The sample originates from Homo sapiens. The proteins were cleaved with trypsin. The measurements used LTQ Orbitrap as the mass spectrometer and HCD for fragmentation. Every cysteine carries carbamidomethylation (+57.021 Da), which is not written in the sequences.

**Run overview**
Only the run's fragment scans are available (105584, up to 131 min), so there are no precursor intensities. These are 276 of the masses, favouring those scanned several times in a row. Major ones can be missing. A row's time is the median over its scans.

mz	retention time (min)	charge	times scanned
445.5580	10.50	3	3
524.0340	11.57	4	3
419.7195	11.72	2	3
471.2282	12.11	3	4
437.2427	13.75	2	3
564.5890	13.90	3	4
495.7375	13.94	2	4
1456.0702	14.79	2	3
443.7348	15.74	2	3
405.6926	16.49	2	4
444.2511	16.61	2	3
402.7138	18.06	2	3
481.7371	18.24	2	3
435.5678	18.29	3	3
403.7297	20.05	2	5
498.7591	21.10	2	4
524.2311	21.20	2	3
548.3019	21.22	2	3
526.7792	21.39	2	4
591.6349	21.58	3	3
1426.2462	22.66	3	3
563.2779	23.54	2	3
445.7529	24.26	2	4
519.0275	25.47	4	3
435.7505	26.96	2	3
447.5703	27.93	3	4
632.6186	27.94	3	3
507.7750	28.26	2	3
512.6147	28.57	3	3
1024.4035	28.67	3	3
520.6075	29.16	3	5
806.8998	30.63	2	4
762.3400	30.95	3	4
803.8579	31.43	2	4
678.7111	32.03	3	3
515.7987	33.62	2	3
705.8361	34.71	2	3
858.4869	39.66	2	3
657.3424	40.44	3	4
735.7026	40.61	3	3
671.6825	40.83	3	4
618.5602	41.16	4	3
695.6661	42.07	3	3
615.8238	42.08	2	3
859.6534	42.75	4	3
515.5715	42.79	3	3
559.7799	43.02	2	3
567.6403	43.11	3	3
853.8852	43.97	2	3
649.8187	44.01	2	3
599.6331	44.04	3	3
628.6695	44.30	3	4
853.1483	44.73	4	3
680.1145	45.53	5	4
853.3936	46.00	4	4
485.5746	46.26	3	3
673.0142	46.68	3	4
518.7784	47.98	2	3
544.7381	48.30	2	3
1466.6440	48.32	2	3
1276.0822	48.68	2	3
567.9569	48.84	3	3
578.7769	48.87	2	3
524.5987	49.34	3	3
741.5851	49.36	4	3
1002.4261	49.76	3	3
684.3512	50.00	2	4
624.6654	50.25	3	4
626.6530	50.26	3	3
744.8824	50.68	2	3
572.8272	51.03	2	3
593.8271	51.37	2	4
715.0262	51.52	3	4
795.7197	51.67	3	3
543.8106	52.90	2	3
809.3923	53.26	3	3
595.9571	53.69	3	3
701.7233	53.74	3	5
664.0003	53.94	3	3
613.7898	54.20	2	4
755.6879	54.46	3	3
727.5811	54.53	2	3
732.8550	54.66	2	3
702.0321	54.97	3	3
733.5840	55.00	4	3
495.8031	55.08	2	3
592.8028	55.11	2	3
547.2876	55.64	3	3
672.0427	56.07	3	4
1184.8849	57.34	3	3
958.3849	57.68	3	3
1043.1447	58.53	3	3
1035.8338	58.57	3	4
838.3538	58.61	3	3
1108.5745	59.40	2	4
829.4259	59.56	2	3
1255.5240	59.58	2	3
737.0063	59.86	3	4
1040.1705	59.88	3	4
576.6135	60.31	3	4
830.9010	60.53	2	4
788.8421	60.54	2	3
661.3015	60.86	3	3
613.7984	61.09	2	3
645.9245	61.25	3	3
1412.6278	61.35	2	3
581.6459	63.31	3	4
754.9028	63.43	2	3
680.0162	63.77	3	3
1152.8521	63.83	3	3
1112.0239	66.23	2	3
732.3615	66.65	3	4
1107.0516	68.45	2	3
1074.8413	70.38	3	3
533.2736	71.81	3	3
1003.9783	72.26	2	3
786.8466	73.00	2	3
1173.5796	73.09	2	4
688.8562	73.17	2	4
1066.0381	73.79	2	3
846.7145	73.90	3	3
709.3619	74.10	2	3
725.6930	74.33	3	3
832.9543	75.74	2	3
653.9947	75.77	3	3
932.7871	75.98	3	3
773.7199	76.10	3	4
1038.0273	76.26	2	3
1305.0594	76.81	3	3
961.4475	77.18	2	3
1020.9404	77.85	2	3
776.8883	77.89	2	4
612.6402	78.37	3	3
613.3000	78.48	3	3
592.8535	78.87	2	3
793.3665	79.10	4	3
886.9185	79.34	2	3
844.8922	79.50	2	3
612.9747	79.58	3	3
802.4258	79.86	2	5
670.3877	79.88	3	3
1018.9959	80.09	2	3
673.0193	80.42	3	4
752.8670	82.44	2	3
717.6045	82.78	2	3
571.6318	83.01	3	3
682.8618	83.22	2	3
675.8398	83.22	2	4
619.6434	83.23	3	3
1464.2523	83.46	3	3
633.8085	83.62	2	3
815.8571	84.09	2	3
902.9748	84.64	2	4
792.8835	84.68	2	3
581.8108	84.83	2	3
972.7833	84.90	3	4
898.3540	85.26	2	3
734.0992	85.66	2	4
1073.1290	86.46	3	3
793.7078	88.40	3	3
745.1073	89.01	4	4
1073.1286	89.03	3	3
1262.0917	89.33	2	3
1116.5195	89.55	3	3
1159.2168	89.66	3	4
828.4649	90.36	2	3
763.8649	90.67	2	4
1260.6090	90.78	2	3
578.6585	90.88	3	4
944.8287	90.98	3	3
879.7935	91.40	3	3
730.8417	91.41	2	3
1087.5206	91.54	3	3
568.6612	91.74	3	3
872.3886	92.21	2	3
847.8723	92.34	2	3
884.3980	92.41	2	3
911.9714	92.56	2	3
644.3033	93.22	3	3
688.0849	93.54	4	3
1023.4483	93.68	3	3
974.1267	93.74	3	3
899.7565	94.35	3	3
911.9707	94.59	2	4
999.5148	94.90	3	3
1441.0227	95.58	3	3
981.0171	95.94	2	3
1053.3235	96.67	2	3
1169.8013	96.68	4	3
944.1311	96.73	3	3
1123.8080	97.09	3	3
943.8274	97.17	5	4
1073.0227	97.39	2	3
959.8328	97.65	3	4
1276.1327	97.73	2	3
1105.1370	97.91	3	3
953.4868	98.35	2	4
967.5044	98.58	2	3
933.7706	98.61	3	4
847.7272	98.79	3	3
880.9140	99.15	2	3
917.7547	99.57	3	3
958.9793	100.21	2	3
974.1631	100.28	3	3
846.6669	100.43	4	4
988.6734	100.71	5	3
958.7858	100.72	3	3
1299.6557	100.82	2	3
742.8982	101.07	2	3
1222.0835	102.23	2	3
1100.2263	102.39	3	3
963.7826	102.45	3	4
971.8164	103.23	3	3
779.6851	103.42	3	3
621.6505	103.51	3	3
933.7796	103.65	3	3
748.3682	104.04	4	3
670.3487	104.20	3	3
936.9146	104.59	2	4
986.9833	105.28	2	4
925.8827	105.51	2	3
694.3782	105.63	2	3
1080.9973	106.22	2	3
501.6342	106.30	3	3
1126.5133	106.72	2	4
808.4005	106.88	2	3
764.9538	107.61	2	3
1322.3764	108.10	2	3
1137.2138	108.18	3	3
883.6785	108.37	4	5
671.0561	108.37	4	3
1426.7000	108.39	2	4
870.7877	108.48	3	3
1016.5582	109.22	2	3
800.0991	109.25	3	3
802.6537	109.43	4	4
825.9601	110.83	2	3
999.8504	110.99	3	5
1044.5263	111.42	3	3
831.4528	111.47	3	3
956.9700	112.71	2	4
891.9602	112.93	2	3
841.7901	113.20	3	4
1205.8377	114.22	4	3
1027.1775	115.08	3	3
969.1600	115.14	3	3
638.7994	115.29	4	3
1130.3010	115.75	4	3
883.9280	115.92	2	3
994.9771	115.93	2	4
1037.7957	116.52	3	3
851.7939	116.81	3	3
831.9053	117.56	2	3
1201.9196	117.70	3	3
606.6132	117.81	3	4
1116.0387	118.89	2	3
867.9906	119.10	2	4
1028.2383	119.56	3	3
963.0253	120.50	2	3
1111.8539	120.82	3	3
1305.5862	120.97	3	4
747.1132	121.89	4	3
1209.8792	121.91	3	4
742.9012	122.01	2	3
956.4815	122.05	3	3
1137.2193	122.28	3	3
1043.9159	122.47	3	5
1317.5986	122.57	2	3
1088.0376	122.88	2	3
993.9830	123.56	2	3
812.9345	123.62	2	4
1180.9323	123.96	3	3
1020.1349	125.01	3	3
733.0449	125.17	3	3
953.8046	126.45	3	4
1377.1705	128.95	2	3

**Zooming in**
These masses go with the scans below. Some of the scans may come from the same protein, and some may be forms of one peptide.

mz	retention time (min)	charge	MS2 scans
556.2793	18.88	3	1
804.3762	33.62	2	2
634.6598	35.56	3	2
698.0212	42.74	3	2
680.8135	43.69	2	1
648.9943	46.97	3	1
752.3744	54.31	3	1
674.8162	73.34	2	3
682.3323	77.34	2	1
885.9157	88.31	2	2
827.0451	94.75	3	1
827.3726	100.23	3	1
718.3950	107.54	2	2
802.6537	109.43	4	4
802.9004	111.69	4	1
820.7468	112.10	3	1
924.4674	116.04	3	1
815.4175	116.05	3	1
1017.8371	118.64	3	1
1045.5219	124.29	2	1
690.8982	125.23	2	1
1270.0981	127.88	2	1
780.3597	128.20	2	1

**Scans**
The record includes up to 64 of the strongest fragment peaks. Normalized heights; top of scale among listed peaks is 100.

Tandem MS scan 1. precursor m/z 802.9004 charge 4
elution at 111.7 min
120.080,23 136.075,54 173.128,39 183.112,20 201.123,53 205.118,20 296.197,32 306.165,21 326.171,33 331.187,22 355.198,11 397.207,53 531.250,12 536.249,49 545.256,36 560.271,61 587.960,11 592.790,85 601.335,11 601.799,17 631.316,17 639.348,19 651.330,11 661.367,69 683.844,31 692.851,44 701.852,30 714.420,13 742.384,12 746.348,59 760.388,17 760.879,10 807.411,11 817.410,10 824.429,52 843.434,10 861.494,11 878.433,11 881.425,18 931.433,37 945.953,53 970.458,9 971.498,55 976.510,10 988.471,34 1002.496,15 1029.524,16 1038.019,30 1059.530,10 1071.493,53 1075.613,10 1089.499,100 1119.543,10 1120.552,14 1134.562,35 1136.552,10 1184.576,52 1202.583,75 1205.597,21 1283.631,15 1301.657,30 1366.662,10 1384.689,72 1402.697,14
Peak annotations: 661.367 = y5+ | 331.187 = y5++ | 824.429 = y6+ | 971.498 = y7+ | 1134.562 = y8+ | 1205.597 = y9+ | 1119.543 = b10+ | 560.271 = b10++ | 760.388 = b14++ | 817.410 = b15++ | 881.425 = b16++ | 587.960 = b16+++ | 945.953 = b17++ | 1002.496 = b18++ | 1038.019 = b19++ | 807.411 = y6-NH3+ | 1301.657 = y10-NH3+ | 651.330 = y10-NH3++ | 1184.576 = b21-NH3++ | 355.198 = internal KEP | 120.080 = Imm-F | 136.075 = Imm-Y | 1120.552 = b10+ M+1
Ranking:
- EGIHAQ[Deamidated]QKEPMIGVNQELAYFYPELFR	35%
- EGIHAQQ[Deamidated]KEPMIGVNQELAYFYPELFR	35%
- EGIHAQQKEPMIGVN[Deamidated]QELAYFYPELFR	10%
Same sequence; the site is what is uncertain.

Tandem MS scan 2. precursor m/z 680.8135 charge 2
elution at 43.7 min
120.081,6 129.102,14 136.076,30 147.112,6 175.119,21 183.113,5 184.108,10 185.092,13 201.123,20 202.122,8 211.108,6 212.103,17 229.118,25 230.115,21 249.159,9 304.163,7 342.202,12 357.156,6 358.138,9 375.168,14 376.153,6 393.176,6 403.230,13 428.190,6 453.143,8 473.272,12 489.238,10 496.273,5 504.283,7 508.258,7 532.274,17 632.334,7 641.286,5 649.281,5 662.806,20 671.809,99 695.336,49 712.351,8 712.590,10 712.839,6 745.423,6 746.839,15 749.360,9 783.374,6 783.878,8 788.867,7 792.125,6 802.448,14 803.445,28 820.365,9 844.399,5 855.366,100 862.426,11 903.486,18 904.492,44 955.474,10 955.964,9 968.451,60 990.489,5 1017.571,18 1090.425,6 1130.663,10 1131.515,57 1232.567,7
Peak annotations: 175.119 = y1+ | 304.163 = y2+ | 403.230 = y3+ | 532.274 = y4+ | 695.336 = y5+ | 855.366 = y6+ | 428.190 = y6++ | 968.451 = y7+ | 1131.515 = y8+ | 1232.567 = y9+ | 230.115 = b2+ | 393.176 = b3+ | 212.103 = b2-H2O+ | 375.168 = b3-H2O+ | 376.153 = b3-NH3+ | 489.238 = b4-NH3+ | 202.122 = a2+ | 671.809 = parent-H2O++ | 201.123 = internal EV-CO | 211.108 = internal EV-H2O | 229.118 = internal EV | 453.143 = internal CYE | 136.076 = Imm-Y
Ranking:
- QTYLCYEVER	99%

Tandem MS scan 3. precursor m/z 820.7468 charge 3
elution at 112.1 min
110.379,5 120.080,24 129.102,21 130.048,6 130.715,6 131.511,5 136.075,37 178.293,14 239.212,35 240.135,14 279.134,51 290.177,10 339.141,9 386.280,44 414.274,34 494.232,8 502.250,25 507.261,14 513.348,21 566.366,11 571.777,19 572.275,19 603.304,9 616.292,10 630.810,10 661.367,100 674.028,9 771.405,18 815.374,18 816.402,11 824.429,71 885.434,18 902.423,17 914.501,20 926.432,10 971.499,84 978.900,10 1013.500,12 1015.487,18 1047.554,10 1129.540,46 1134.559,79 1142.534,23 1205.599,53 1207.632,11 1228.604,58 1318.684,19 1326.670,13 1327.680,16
Peak annotations: 661.367 = y5+ | 824.429 = y6+ | 971.499 = y7+ | 1134.559 = y8+ | 1205.599 = y9+ | 603.304 = y9++ | 1318.684 = y10+ | 771.405 = b7+ | 1013.500 = b9+ | 507.261 = b9++ | 1142.534 = b10+ | 571.777 = b10++ | 1326.670 = b12+ | 240.135 = b2-H2O+ | 120.080 = Imm-F | 136.075 = Imm-Y | 572.275 = b10++ M+1 | 1327.680 = b12+ M+1
Ranking:
- KEPM[Oxidation]IGVNQELAYFYPELFR	80%
- KEP[Oxidation]MIGVNQELAYFYPELFR	5%
Same sequence; the site is what is uncertain.

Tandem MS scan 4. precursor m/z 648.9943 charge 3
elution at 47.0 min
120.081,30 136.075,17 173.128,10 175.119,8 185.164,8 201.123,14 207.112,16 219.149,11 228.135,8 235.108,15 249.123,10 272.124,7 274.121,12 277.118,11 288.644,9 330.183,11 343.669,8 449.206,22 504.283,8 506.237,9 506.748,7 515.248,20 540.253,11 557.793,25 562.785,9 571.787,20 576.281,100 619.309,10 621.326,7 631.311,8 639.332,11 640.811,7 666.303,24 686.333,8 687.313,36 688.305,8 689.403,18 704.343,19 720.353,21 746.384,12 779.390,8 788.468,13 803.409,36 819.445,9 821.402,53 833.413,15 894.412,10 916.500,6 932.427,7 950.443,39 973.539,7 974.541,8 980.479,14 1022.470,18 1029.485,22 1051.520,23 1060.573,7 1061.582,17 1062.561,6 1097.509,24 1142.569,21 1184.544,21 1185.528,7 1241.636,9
Peak annotations: 576.281 = y6+ | 288.644 = y6++ | 704.343 = y7+ | 803.409 = y8+ | 916.500 = y9+ | 272.124 = b2+ | 1029.485 = b10+ | 515.248 = b10++ | 1142.569 = b11+ | 571.787 = b11++ | 1241.636 = b12+ | 621.326 = b12++ | 686.333 = y7-H2O+ | 687.313 = y7-NH3+ | 343.669 = y7-H2O++ | 506.237 = b10-H2O++ | 562.785 = b11-H2O++ | 228.135 = internal GGL
Ranking:
- [Carbamyl]-EVKLEESGGGLVQPGGSMK	30%

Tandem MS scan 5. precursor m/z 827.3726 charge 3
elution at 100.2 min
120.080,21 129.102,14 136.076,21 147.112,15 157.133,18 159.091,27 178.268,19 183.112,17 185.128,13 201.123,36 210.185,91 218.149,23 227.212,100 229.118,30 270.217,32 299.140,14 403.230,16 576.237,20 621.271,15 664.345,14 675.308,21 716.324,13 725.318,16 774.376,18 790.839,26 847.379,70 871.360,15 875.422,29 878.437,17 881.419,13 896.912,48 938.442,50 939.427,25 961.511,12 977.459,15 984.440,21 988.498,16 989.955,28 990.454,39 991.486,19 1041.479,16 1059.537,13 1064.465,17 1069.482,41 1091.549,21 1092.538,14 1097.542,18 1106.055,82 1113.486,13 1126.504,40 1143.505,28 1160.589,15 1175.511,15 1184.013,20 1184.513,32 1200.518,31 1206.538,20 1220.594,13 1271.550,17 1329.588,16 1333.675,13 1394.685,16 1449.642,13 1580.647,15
Peak annotations: 147.112 = y1+ | 218.149 = y2+ | 621.271 = y5+ | 881.419 = y7+ | 938.442 = y8+ | 1069.482 = y9+ | 1206.538 = y10+ | 1449.642 = y12+ | 725.318 = y12++ | 1580.647 = y13+ | 790.839 = y13++ | 847.379 = y14++ | 896.912 = y15++ | 989.955 = y16++ | 1126.504 = y19++ | 1184.013 = y20++ | 229.118 = b2+ | 129.102 = y1-H2O+ | 1175.511 = y20-NH3++ | 201.123 = a2+ | 120.080 = Imm-F | 159.091 = Imm-W | 990.454 = y16++ M+1 | 1184.513 = y20++ M+1
Ranking:
- LDN[Deamidated]GTWVLMDQHMGFLCNEAK	95%

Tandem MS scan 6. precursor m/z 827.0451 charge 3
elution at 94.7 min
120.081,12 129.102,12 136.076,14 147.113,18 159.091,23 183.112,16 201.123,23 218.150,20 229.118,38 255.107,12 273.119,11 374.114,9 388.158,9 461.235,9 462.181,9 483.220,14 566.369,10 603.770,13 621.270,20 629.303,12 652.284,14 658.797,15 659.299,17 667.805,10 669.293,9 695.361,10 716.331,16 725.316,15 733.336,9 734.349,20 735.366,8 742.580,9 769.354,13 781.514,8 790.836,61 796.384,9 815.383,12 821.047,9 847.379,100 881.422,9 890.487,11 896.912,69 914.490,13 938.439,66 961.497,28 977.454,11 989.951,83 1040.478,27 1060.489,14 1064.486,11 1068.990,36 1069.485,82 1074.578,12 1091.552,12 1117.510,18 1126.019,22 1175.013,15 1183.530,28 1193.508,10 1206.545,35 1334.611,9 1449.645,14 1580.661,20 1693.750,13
Compared with scan 5, the neutral mass is about 0.98 Da lighter. Recurring here: scan 5's y10+, y12+, y12++, y13+, y13++, y14++, y15++ and y16++. Moved by the same mass, divided by the ion's charge: scan 5's y19++ to 1126.019, y20++ to 1183.530.
Peak annotations: 147.113 = y1+ | 218.150 = y2+ | 461.235 = y4+ | 621.270 = y5+ | 734.349 = y6+ | 881.422 = y7+ | 938.439 = y8+ | 1069.485 = y9+ | 1206.545 = y10+ | 603.770 = y10++ | 1334.611 = y11+ | 667.805 = y11++ | 1449.645 = y12+ | 725.316 = y12++ | 1580.661 = y13+ | 790.836 = y13++ | 1693.750 = y14+ | 847.379 = y14++ | 896.912 = y15++ | 989.951 = y16++ | 1040.478 = y17++ | 1068.990 = y18++ | 1126.019 = y19++ | 1183.530 = y20++ | 229.118 = b2+ | 129.102 = y1-H2O+ | 716.331 = y6-H2O+ | 658.797 = y11-H2O++ | 659.299 = y11-NH3++ | 1060.489 = y18-NH3++ | 1117.510 = y19-NH3++ | 1175.013 = y20-NH3++ | 483.220 = b5-H2O+ | 669.293 = b6-H2O+ | 769.354 = b7-NH3+ | 201.123 = a2+ | 821.047 = parent-H2O+++ | 255.107 = internal NGT-H2O | 273.119 = internal NGT | 120.081 = Imm-F | 159.091 = Imm-W
Ranking:
- LDNGTWVLMDQHMGFLCNEAK	99%

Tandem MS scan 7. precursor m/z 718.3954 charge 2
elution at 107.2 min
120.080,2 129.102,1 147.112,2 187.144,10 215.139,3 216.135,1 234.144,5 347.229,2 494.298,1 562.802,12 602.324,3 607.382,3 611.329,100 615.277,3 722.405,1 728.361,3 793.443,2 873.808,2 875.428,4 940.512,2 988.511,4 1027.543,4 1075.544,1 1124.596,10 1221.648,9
Peak annotations: 147.112 = y1+ | 234.144 = y2+ | 347.229 = y3+ | 494.298 = y4+ | 607.382 = y5+ | 722.405 = y6+ | 793.443 = y7+ | 940.512 = y8+ | 1027.543 = y9+ | 1124.596 = y10+ | 562.802 = y10++ | 1221.648 = y11+ | 611.329 = y11++ | 215.139 = b2+ | 129.102 = y1-H2O+ | 216.135 = y2-H2O+ | 602.324 = y11-H2O++ | 187.144 = a2+ | 615.277 = internal PPSFAD | 120.080 = Imm-F
Ranking:
- TIPPSFADIFLSK	99%

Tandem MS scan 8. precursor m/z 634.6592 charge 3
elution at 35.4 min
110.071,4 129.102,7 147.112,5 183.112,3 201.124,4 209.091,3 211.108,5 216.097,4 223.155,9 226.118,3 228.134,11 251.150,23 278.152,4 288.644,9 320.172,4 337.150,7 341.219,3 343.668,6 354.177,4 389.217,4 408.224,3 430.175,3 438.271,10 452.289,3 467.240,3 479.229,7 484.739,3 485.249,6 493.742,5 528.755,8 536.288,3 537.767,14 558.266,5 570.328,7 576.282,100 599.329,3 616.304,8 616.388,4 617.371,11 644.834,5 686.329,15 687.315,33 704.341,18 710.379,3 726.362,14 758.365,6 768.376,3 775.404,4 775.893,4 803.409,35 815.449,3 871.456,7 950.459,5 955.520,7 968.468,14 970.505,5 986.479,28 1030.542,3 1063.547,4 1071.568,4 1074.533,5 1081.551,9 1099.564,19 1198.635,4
Peak annotations: 147.112 = y1+ | 278.152 = y2+ | 479.229 = y5+ | 576.282 = y6+ | 288.644 = y6++ | 704.341 = y7+ | 803.409 = y8+ | 1030.542 = y11+ | 986.479 = b10+ | 493.742 = b10++ | 1099.564 = b11+ | 1198.635 = b12+ | 129.102 = y1-H2O+ | 558.266 = y6-H2O+ | 686.329 = y7-H2O+ | 687.315 = y7-NH3+ | 343.668 = y7-H2O++ | 211.108 = b2-H2O+ | 452.289 = b4-H2O+ | 710.379 = b6-H2O+ | 968.468 = b10-H2O+ | 484.739 = b10-H2O++ | 1081.551 = b11-H2O+ | 201.124 = a2+ | 1071.568 = a11+ | 226.118 = internal QP | 228.134 = internal VQ | 341.219 = internal LVQ | 430.175 = internal PGGSM | 438.271 = internal LVQP
Ranking:
- EVKLEESGGGLVQPGGSMK	99%

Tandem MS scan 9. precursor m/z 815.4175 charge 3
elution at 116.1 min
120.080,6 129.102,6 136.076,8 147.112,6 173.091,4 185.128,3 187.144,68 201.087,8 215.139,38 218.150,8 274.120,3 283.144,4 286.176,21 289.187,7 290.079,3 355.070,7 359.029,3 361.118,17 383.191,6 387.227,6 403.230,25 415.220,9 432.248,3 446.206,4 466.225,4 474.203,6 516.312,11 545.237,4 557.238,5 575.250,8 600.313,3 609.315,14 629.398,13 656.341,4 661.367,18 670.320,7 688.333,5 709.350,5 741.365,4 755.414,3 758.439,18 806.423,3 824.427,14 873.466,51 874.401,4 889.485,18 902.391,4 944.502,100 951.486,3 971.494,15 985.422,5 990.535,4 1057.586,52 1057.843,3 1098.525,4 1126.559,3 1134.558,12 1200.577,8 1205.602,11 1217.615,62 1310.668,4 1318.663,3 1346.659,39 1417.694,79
Peak annotations: 661.367 = y5+ | 824.427 = y6+ | 971.494 = y7+ | 1134.558 = y8+ | 1205.602 = y9+ | 1318.663 = y10+ | 656.341 = b6+ | 755.414 = b7+ | 1126.559 = b10+ | 1310.668 = b12+ | 806.423 = y6-H2O+ | 120.080 = Imm-F | 136.076 = Imm-Y
Ranking:
- KEPMIGVNQELAYFYPELFR	90%

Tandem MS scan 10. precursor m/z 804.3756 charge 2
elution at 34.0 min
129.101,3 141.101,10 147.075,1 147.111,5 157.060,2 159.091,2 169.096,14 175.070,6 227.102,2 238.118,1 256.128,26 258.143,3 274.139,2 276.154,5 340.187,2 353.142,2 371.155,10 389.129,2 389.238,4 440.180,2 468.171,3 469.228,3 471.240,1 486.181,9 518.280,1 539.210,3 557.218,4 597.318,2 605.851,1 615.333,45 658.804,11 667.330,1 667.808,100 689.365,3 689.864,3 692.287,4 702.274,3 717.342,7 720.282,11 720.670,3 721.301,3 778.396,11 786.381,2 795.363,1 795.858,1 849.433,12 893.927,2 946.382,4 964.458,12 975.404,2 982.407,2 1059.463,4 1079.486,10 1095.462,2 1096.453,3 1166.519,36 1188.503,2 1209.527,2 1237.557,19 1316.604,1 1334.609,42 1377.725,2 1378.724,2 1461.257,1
Peak annotations: 147.111 = y1+ | 276.154 = y2+ | 389.238 = y3+ | 518.280 = y4+ | 615.333 = y5+ | 778.396 = y6+ | 849.433 = y7+ | 964.458 = y8+ | 1079.486 = y9+ | 1166.519 = y10+ | 1237.557 = y11+ | 1334.609 = y12+ | 667.808 = y12++ | 717.342 = y13++ | 175.070 = b2+ | 274.139 = b3+ | 129.101 = y1-H2O+ | 258.143 = y2-H2O+ | 597.318 = y5-H2O+ | 1316.604 = y12-H2O+ | 658.804 = y12-H2O++ | 157.060 = b2-H2O+ | 256.128 = b3-H2O+ | 975.404 = b10-H2O+ | 147.075 = a2+ | 795.363 = parent-H2O++ | 795.858 = parent-NH3++ | 141.101 = internal PA-CO | 169.096 = internal PA | 227.102 = internal PE | 340.187 = internal PEI | 371.155 = internal PASD | 389.129 = internal ASDD | 469.228 = internal PEIE | 486.181 = internal PASDD | 557.218 = internal PASDDA
Ranking:
- SSVPASDDAYPEIEK	99%

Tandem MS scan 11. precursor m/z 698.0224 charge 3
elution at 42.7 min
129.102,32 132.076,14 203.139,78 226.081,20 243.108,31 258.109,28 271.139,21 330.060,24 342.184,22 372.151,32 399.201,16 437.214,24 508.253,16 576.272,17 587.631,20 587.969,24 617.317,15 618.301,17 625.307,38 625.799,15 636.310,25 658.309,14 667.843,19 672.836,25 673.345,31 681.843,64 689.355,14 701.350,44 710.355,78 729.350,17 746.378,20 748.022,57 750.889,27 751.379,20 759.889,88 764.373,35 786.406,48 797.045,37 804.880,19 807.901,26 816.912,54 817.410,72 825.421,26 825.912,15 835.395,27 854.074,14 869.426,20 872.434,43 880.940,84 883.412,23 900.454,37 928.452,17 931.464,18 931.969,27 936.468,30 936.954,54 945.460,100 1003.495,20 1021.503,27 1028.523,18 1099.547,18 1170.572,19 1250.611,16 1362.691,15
Peak annotations: 203.139 = y2+ | 673.345 = y6+ | 437.214 = b4+ | 508.253 = b5+ | 636.310 = b6+ | 764.373 = b7+ | 1021.503 = b9+ | 625.307 = b11++ | 1362.691 = b12+ | 681.843 = b12++ | 710.355 = b13++ | 759.889 = b14++ | 816.912 = b15++ | 880.940 = b16++ | 945.460 = b17++ | 618.301 = b6-H2O+ | 1003.495 = b9-H2O+ | 672.836 = b12-H2O++ | 701.350 = b13-H2O++ | 750.889 = b14-H2O++ | 751.379 = b14-NH3++ | 807.901 = b15-H2O++ | 872.434 = b16-NH3++ | 936.954 = b17-NH3++ | 243.108 = internal NQ | 258.109 = internal QE | 271.139 = internal GVN | 342.184 = internal PMI | 372.151 = internal NQE | 399.201 = internal GVNQ | 817.410 = b15++ M+1
Ranking:
- EGIHAQQKEPMIGVNQELA	99%

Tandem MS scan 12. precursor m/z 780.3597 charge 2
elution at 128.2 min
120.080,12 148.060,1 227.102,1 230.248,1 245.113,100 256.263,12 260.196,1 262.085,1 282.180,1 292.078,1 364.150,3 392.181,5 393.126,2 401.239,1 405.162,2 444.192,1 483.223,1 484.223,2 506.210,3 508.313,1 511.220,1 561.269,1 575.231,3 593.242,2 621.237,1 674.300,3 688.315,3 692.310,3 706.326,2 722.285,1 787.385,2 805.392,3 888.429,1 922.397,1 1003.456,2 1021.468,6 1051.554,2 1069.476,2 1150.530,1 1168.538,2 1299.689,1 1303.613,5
Peak annotations: 148.060 = y1+ | 245.113 = y2+ | 392.181 = y3+ | 401.239 = b4+ | 561.269 = b5+ | 692.310 = b6+ | 805.392 = b7+ | 1021.468 = b9+ | 1168.538 = b10+ | 227.102 = y2-H2O+ | 282.180 = b3-H2O+ | 674.300 = b6-H2O+ | 787.385 = b7-H2O+ | 888.429 = b8-H2O+ | 1003.456 = b9-H2O+ | 1150.530 = b10-H2O+ | 262.085 = internal TC | 292.078 = internal CM | 364.150 = internal TDF | 393.126 = internal TCM | 405.162 = internal CMI | 506.210 = internal LTCM | 511.220 = internal TDFF | 120.080 = Imm-F
Ranking:
- VSLTCMITDFFPE	99%

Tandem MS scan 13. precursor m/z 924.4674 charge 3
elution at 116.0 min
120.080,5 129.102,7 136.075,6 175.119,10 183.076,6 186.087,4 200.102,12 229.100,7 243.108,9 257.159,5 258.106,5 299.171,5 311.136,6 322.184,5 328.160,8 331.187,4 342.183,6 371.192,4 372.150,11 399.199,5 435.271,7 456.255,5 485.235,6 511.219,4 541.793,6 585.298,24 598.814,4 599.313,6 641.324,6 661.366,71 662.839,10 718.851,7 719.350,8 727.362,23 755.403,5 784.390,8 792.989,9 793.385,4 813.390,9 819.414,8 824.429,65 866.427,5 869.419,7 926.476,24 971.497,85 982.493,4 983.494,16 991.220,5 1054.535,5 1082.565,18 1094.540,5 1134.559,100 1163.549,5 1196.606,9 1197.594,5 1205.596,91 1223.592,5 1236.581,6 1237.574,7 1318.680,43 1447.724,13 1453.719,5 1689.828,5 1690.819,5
Compared with scan 9, the neutral mass is about 327.15 Da heavier. Shared peaks include that scan's y5+, y6+, y7+, y8+, y9+ and y10+. Moved by the same mass: scan 9's b6+ to 983.494 (b9+ here), b7+ to 1082.565 (b10+ here), b10+ to 1453.719 (b13+ here).
Peak annotations: 175.119 = y1+ | 322.184 = y2+ | 435.271 = y3+ | 661.366 = y5+ | 331.187 = y5++ | 824.429 = y6+ | 971.497 = y7+ | 1134.559 = y8+ | 1205.596 = y9+ | 1318.680 = y10+ | 1447.724 = y11+ | 1689.828 = y13+ | 200.102 = b2+ | 328.160 = b3+ | 456.255 = b4+ | 585.298 = b5+ | 813.390 = b7+ | 926.476 = b8+ | 983.494 = b9+ | 1082.565 = b10+ | 1196.606 = b11+ | 662.839 = b12++ | 1453.719 = b13+ | 727.362 = b13++ | 819.414 = b15++ | 183.076 = b2-NH3+ | 311.136 = b3-NH3+ | 718.851 = b13-NH3++ | 229.100 = internal PM | 243.108 = internal NQ | 257.159 = internal QK | 258.106 = internal QE | 342.183 = internal PMI | 371.192 = internal QEL | 372.150 = internal NQE | 399.199 = internal GVNQ | 485.235 = internal NQEL | 120.080 = Imm-F | 136.075 = Imm-Y | 719.350 = b13-NH3++ M+1 | 1690.819 = y13+ M+1
Ranking:
- AQQKEPMIGVNQELAYFYPELFR	99%

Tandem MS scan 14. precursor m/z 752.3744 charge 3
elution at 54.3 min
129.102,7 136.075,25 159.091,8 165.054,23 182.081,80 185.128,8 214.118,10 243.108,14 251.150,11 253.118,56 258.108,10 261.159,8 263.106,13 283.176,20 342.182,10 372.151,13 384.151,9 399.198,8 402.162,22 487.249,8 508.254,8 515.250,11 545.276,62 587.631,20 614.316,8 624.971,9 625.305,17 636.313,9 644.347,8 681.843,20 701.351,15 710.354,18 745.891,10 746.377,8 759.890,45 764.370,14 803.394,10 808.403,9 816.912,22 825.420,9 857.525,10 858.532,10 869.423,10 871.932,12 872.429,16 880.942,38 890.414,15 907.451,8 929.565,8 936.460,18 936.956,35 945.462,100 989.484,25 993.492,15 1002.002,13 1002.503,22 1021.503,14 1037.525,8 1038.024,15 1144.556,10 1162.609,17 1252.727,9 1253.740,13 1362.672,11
Relative to scan 11, this peptide measures about 163.06 Da heavier. The peaks in common include that scan's b11++, b12+, b12++, b13++, b14++, b15++, b16++ and b17++.
Peak annotations: 182.081 = y1+ | 253.118 = y2+ | 746.377 = y13++ | 508.254 = b5+ | 636.313 = b6+ | 764.370 = b7+ | 1021.503 = b9+ | 625.305 = b11++ | 1362.672 = b12+ | 681.843 = b12++ | 710.354 = b13++ | 759.890 = b14++ | 816.912 = b15++ | 880.942 = b16++ | 945.462 = b17++ | 1002.002 = b18++ | 1037.525 = b19++ | 989.484 = y9-NH3+ | 701.351 = b13-H2O++ | 808.403 = b15-NH3++ | 871.932 = b16-H2O++ | 872.429 = b16-NH3++ | 936.460 = b17-H2O++ | 936.956 = b17-NH3++ | 993.492 = b18-NH3++ | 185.128 = internal LA | 214.118 = internal VN | 243.108 = internal NQ | 251.150 = internal IH | 258.108 = internal QE | 342.182 = internal PMI | 372.151 = internal NQE | 399.198 = internal GVNQ | 136.075 = Imm-Y | 1002.503 = b18++ M+1 | 1038.024 = b19++ M+1
Ranking:
- EGIHAQQKEPMIGVNQELAY	99%

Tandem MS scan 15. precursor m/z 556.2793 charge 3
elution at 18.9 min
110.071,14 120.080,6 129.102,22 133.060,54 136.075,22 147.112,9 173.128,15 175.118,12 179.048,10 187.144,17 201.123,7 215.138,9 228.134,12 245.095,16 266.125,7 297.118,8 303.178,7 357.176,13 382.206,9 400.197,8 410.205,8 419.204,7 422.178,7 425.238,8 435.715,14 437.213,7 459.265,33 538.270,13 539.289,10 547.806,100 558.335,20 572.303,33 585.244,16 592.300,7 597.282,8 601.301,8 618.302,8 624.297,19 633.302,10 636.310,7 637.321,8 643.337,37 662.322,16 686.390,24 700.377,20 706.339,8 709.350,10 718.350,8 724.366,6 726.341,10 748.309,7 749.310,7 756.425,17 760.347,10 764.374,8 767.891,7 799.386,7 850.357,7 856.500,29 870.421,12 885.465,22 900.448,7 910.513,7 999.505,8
Against scan 11, this peptide measures about 425.23 Da lighter. Shared peaks include scan 11's b4+, b6+ and b7+.
Peak annotations: 133.060 = y1+ | 437.213 = b4+ | 636.310 = b6+ | 764.374 = b7+ | 633.302 = b11++ | 718.350 = b13++ | 767.891 = b14++ | 885.465 = y8-H2O+ | 419.204 = b4-H2O+ | 618.302 = b6-H2O+ | 624.297 = b11-H2O++ | 709.350 = b13-H2O++ | 110.071 = Imm-H
Ranking:
- EGIHAQQKEPM[Oxidation]IGVN	75%
- EGIHAQQKEP[Oxidation]MIGVN	5%
Same sequence; the site is what is uncertain.

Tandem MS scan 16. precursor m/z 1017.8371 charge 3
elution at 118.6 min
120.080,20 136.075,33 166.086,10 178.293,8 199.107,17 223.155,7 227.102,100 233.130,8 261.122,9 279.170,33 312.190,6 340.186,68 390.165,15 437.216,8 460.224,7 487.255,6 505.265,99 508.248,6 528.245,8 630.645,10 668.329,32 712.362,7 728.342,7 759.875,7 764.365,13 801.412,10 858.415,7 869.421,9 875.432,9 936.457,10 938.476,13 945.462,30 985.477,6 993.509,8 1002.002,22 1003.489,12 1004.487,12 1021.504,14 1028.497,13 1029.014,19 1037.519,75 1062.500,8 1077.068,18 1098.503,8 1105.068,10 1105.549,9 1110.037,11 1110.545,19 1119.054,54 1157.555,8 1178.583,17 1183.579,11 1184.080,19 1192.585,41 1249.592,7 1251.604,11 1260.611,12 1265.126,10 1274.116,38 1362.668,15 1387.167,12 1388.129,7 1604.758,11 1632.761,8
Against scan 14, this peptide measures about 796.39 Da heavier. The peaks in common include scan 14's b5+, b7+, b9+, b12+, b17++, b18++ and b19++.
Peak annotations: 166.086 = y1+ | 279.170 = y2+ | 505.265 = y4+ | 668.329 = y5+ | 437.216 = b4+ | 508.248 = b5+ | 764.365 = b7+ | 1021.504 = b9+ | 1249.592 = b11+ | 1362.668 = b12+ | 945.462 = b17++ | 1002.002 = b18++ | 1037.519 = b19++ | 1119.054 = b20++ | 1192.585 = b21++ | 1274.116 = b22++ | 1387.167 = b24++ | 487.255 = y4-H2O+ | 875.432 = b8-NH3+ | 1003.489 = b9-H2O+ | 1004.487 = b9-NH3+ | 936.457 = b17-H2O++ | 1029.014 = b19-NH3++ | 1110.037 = b20-H2O++ | 1110.545 = b20-NH3++ | 1183.579 = b21-H2O++ | 1184.080 = b21-NH3++ | 1265.126 = b22-H2O++ | 993.509 = a9+ | 199.107 = internal EP-CO | 227.102 = internal EP | 233.130 = internal YP-CO | 261.122 = internal YP | 340.186 = internal PEL | 390.165 = internal YPE | 120.080 = Imm-F | 136.075 = Imm-Y
Ranking:
- EGIHAQQKEPMIGVNQELAYFYPELF	99%

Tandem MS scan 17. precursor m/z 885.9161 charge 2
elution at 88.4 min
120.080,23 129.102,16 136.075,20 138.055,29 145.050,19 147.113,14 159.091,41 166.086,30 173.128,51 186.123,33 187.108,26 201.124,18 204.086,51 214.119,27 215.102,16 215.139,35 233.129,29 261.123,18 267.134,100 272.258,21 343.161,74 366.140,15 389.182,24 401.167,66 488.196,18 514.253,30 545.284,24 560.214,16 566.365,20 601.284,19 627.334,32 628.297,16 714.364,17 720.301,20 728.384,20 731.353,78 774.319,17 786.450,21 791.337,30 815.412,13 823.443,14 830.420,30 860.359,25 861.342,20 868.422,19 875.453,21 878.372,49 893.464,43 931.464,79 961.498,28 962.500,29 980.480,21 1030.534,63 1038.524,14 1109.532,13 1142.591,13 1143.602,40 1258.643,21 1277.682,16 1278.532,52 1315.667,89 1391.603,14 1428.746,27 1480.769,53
Peak annotations: 166.086 = y1+ | 267.134 = y2+ | 893.464 = y8+ | 980.480 = y9+ | 214.119 = b2+ | 720.301 = b7+ | 791.337 = b8+ | 878.372 = b9+ | 1278.532 = b13+ | 1391.603 = b14+ | 875.453 = y8-H2O+ | 962.500 = y9-H2O+ | 774.319 = b8-NH3+ | 860.359 = b9-H2O+ | 861.342 = b9-NH3+ | 186.123 = a2+ | 343.161 = internal ASPS | 401.167 = internal PSTD | 514.253 = internal PSTDI | 627.334 = internal PSTDIL | 120.080 = Imm-F
Ranking:
- NVSSTCAASPSTDILTF	99%

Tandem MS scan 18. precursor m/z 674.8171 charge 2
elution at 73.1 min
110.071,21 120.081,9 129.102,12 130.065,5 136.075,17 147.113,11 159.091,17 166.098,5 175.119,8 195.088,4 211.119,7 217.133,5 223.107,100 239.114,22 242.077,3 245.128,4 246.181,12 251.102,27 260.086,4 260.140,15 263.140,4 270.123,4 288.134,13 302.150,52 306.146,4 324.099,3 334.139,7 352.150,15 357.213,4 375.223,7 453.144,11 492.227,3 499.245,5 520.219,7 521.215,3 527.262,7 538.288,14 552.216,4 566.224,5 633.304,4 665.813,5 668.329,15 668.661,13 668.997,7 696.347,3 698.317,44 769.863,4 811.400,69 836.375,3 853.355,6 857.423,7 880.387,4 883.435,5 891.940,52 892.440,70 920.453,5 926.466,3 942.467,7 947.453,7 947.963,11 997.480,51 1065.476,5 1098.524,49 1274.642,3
Peak annotations: 147.113 = y1+ | 246.181 = y2+ | 375.223 = y3+ | 538.288 = y4+ | 698.317 = y5+ | 811.400 = y6+ | 997.480 = y7+ | 499.245 = y7++ | 1098.524 = y8+ | 251.102 = b2+ | 352.150 = b3+ | 129.102 = y1-H2O+ | 357.213 = y3-H2O+ | 334.139 = b3-H2O+ | 520.219 = b4-H2O+ | 633.304 = b5-H2O+ | 223.107 = a2+ | 665.813 = parent-H2O++ | 260.140 = internal TW-CO | 270.123 = internal TW-H2O | 288.134 = internal TW | 324.099 = internal CY | 453.144 = internal CYE | 552.216 = internal CYEV | 566.224 = internal LCYE | 136.075 = Imm-Y | 159.091 = Imm-W
Ranking:
- SYTWLCYEVK	99%

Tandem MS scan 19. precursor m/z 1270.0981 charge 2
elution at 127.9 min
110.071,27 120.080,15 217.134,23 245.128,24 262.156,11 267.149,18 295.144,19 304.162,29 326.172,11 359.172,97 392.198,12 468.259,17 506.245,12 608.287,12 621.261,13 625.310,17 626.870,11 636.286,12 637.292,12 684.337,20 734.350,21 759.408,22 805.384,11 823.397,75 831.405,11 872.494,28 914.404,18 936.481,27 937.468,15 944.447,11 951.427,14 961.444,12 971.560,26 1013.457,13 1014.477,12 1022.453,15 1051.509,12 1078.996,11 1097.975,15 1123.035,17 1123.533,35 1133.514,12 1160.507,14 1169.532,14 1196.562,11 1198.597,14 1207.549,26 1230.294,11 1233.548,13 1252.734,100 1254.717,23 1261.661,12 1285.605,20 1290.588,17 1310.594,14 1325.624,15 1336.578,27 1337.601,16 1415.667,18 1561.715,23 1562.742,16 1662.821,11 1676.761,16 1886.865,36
Peak annotations: 468.259 = y4+ | 823.397 = y7+ | 936.481 = y8+ | 1051.509 = y9+ | 1198.597 = y10+ | 1285.605 = y11+ | 1561.715 = y13+ | 1676.761 = y14+ | 1886.865 = y16+ | 1123.035 = y19++ | 1196.562 = y20++ | 295.144 = b2+ | 392.198 = b3+ | 805.384 = y7-H2O+ | 636.286 = b5-NH3+ | 961.444 = b8-NH3+ | 1160.507 = b19-NH3++ | 267.149 = a2+ | 326.172 = internal PLD | 359.172 = internal PFN | 621.261 = internal PEEHQ | 684.337 = internal PFNPLD | 734.350 = internal PEEHQI | 110.071 = Imm-H | 120.080 = Imm-F | 1123.533 = y19++ M+1
Ranking:
- FFPFNPLDFESFDLPEEHQIA	99%

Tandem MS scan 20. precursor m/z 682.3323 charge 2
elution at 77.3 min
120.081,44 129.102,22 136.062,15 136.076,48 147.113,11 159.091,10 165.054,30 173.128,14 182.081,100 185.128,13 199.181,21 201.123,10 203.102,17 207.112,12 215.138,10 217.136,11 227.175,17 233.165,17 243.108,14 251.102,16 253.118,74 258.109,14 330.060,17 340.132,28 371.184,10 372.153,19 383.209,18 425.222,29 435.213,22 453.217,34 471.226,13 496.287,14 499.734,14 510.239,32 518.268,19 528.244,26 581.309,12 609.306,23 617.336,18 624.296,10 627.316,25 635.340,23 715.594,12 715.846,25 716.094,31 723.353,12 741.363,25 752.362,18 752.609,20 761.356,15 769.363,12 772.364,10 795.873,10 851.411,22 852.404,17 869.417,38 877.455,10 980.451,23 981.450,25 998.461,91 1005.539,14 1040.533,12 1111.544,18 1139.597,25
Compared with scan 14, the neutral mass is about 891.45 Da lighter. Shared peaks include scan 14's y1+ and y2+. Shifted by that mass: scan 14's b12+ to 471.226 (b4+ here).
Peak annotations: 182.081 = y1+ | 253.118 = y2+ | 471.226 = b4+ | 528.244 = b5+ | 627.316 = b6+ | 741.363 = b7+ | 869.417 = b8+ | 998.461 = b9+ | 1111.544 = b10+ | 340.132 = b3-H2O+ | 453.217 = b4-H2O+ | 510.239 = b5-H2O+ | 609.306 = b6-H2O+ | 723.353 = b7-H2O+ | 851.411 = b8-H2O+ | 980.451 = b9-H2O+ | 185.128 = internal LA | 243.108 = internal NQ | 258.109 = internal QE | 372.153 = internal NQE | 136.076 = Imm-Y | 981.450 = b9-H2O+ M+1
Ranking:
- EPMIGVNQELAY	99%

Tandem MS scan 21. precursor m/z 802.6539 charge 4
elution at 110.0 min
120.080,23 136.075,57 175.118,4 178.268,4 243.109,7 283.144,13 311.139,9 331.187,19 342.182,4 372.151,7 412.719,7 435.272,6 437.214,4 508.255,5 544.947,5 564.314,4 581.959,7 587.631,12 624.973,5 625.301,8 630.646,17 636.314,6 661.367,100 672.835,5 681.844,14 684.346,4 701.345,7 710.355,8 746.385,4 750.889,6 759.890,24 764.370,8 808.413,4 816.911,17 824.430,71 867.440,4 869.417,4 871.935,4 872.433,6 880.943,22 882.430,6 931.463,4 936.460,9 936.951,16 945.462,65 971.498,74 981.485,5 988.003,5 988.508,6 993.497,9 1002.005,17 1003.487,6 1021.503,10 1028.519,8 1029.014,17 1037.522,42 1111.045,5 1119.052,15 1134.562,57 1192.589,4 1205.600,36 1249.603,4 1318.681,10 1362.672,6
Compared with scan 16, this peptide measures about 156.10 Da heavier. The peaks in common include that scan's b9+, b11+, b12+, b17++, b18++, b19++, b20++ and b21++. Moved by the same mass: scan 16's y2+ to 435.272 (y3+ here), y4+ to 661.367 (y5+ here), y5+ to 824.430 (y6+ here).
Peak annotations: 175.118 = y1+ | 435.272 = y3+ | 564.314 = y4+ | 661.367 = y5+ | 331.187 = y5++ | 824.430 = y6+ | 412.719 = y6++ | 971.498 = y7+ | 1134.562 = y8+ | 1205.600 = y9+ | 1318.681 = y10+ | 437.214 = b4+ | 508.255 = b5+ | 636.314 = b6+ | 764.370 = b7+ | 1021.503 = b9+ | 1249.603 = b11+ | 625.301 = b11++ | 1362.672 = b12+ | 681.844 = b12++ | 710.355 = b13++ | 759.890 = b14++ | 816.911 = b15++ | 544.947 = b15+++ | 880.943 = b16++ | 587.631 = b16+++ | 945.462 = b17++ | 630.646 = b17+++ | 1002.005 = b18++ | 1037.522 = b19++ | 1119.052 = b20++ | 1192.589 = b21++ | 1003.487 = b9-H2O+ | 672.835 = b12-H2O++ | 701.345 = b13-H2O++ | 750.889 = b14-H2O++ | 871.935 = b16-H2O++ | 872.433 = b16-NH3++ | 936.460 = b17-H2O++ | 936.951 = b17-NH3++ | 993.497 = b18-NH3++ | 1028.519 = b19-H2O++ | 1029.014 = b19-NH3++ | 243.109 = internal NQ | 283.144 = internal YF-CO | 311.139 = internal YF | 342.182 = internal PMI | 372.151 = internal NQE | 120.080 = Imm-F | 136.075 = Imm-Y
Ranking:
- EGIHAQQKEPMIGVNQELAYFYPELFR	98%

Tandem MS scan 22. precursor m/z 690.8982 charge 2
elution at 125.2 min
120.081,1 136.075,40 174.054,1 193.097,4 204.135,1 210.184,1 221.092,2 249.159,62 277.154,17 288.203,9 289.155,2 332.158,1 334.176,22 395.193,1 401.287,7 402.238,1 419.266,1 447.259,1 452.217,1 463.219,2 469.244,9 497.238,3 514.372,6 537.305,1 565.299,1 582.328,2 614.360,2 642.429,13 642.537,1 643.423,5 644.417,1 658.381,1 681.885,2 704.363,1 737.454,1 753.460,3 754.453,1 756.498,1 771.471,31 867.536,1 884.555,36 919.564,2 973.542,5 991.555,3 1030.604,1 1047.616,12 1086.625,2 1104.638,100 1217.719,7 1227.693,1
Peak annotations: 288.203 = y2+ | 401.287 = y3+ | 514.372 = y4+ | 642.429 = y5+ | 771.471 = y6+ | 884.555 = y7+ | 1047.616 = y8+ | 1104.638 = y9+ | 1217.719 = y10+ | 277.154 = b2+ | 334.176 = b3+ | 497.238 = b4+ | 753.460 = y6-H2O+ | 867.536 = y7-NH3+ | 1086.625 = y9-H2O+ | 249.159 = a2+ | 469.244 = a4+ | 681.885 = parent-H2O++ | 193.097 = internal GY-CO | 221.092 = internal GY | 447.259 = internal LGYL | 463.219 = internal GYLE | 136.075 = Imm-Y
Ranking:
- YLGYLEQLLRL	99%

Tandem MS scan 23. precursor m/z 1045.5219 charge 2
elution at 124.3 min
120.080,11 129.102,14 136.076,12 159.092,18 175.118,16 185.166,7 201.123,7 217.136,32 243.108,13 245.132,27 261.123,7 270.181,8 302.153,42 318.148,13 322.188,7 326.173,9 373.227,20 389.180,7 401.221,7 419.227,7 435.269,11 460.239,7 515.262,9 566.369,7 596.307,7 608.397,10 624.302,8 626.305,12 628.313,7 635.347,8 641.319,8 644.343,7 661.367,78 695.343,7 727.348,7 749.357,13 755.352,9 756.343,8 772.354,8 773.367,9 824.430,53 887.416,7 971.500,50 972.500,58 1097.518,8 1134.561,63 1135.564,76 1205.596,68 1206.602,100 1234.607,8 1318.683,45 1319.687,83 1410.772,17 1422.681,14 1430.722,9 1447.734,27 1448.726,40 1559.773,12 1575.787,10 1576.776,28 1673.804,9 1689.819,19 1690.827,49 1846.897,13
Against scan 9, this peptide measures about 354.20 Da lighter. Recurring here: that scan's y5+, y6+, y7+, y8+, y9+ and y10+. Moved by the same mass: that scan's b7+ to 401.221 (b4+ here).
Peak annotations: 175.118 = y1+ | 322.188 = y2+ | 435.269 = y3+ | 661.367 = y5+ | 824.430 = y6+ | 971.500 = y7+ | 1134.561 = y8+ | 1205.596 = y9+ | 1318.683 = y10+ | 1447.734 = y11+ | 1575.787 = y12+ | 1689.819 = y13+ | 245.132 = b2+ | 302.153 = b3+ | 401.221 = b4+ | 515.262 = b5+ | 644.343 = y5-NH3+ | 217.136 = a2+ | 373.227 = a4+ | 243.108 = internal NQ | 261.123 = internal YP | 270.181 = internal IGV | 120.080 = Imm-F | 136.076 = Imm-Y | 972.500 = y7+ M+1 | 1135.564 = y8+ M+1 | 1206.602 = y9+ M+1 | 1448.726 = y11+ M+1
Ranking:
- MIGVNQELAYFYPELFR	99%

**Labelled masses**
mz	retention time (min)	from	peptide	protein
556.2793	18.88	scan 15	EGIHAQQKEPM[Oxidation]IGVN (uncertain)	CSN1S1 of Bos taurus, a contaminant, if the peptide is right
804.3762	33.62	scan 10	SSVPASDDAYPEIEK	PTTG1 (or a close relative)
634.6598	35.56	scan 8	EVKLEESGGGLVQPGGSMK	-
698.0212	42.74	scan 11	EGIHAQQKEPMIGVNQELA	CSN1S1 of Bos taurus, a contaminant
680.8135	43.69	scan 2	QTYLCYEVER	APOBEC3B
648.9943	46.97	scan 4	[Carbamyl]-EVKLEESGGGLVQPGGSMK (only a guess)	-
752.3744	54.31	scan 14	EGIHAQQKEPMIGVNQELAY	CSN1S1 of Bos taurus, a contaminant
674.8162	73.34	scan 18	SYTWLCYEVK	APOBEC3B (or a close relative)
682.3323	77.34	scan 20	EPMIGVNQELAY	CSN1S1 of Bos taurus, a contaminant
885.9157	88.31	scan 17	NVSSTCAASPSTDILTF	-
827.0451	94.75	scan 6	LDNGTWVLMDQHMGFLCNEAK	APOBEC3B
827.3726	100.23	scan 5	LDN[Deamidated]GTWVLMDQHMGFLCNEAK	APOBEC3B
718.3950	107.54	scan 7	TIPPSFADIFLSK	-
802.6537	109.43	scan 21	EGIHAQQKEPMIGVNQELAYFYPELFR	CSN1S1 of Bos taurus, a contaminant
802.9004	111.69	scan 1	EGIHAQ[Deamidated]QKEPMIGVNQELAYFYPELFR (only a guess)	CSN1S1 of Bos taurus, a contaminant, if the peptide is right
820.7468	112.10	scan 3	KEPM[Oxidation]IGVNQELAYFYPELFR (site uncertain)	CSN1S1 of Bos taurus, a contaminant
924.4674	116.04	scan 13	AQQKEPMIGVNQELAYFYPELFR	CSN1S1 of Bos taurus, a contaminant
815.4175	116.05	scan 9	KEPMIGVNQELAYFYPELFR	CSN1S1 of Bos taurus, a contaminant
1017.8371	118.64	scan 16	EGIHAQQKEPMIGVNQELAYFYPELF	CSN1S1 of Bos taurus, a contaminant
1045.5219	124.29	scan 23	MIGVNQELAYFYPELFR	CSN1S1 of Bos taurus, a contaminant
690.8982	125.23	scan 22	YLGYLEQLLRL	CSN1S1 of Bos taurus, a contaminant
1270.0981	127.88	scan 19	FFPFNPLDFESFDLPEEHQIA	PTTG1
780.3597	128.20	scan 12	VSLTCMITDFFPE	-

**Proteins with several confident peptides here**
- Scans 2, 5, 6 and 18: 3 peptides of DNA dC->dU-editing enzyme APOBEC-3B (APOBEC3B, Q9UH17). These scans cover residues 31-40 and 213-243 of its 382 residues. 1 of the peptides could also come from a close relative.
- Scans 3, 9, 11, 13, 14, 16, 20, 21, 22 and 23: 9 peptides of Alpha-S1-casein (CSN1S1, P02662, Bos taurus), a common contaminant. These scans cover residues 106-116 and 140-166 of its 214 residues. Scans 1 and 15 may belong here too.
- Scans 10 and 19: 2 peptides of Securin (PTTG1, O95997). These scans cover residues 102-137 of its 202 residues. 1 of the peptides could also come from a close relative.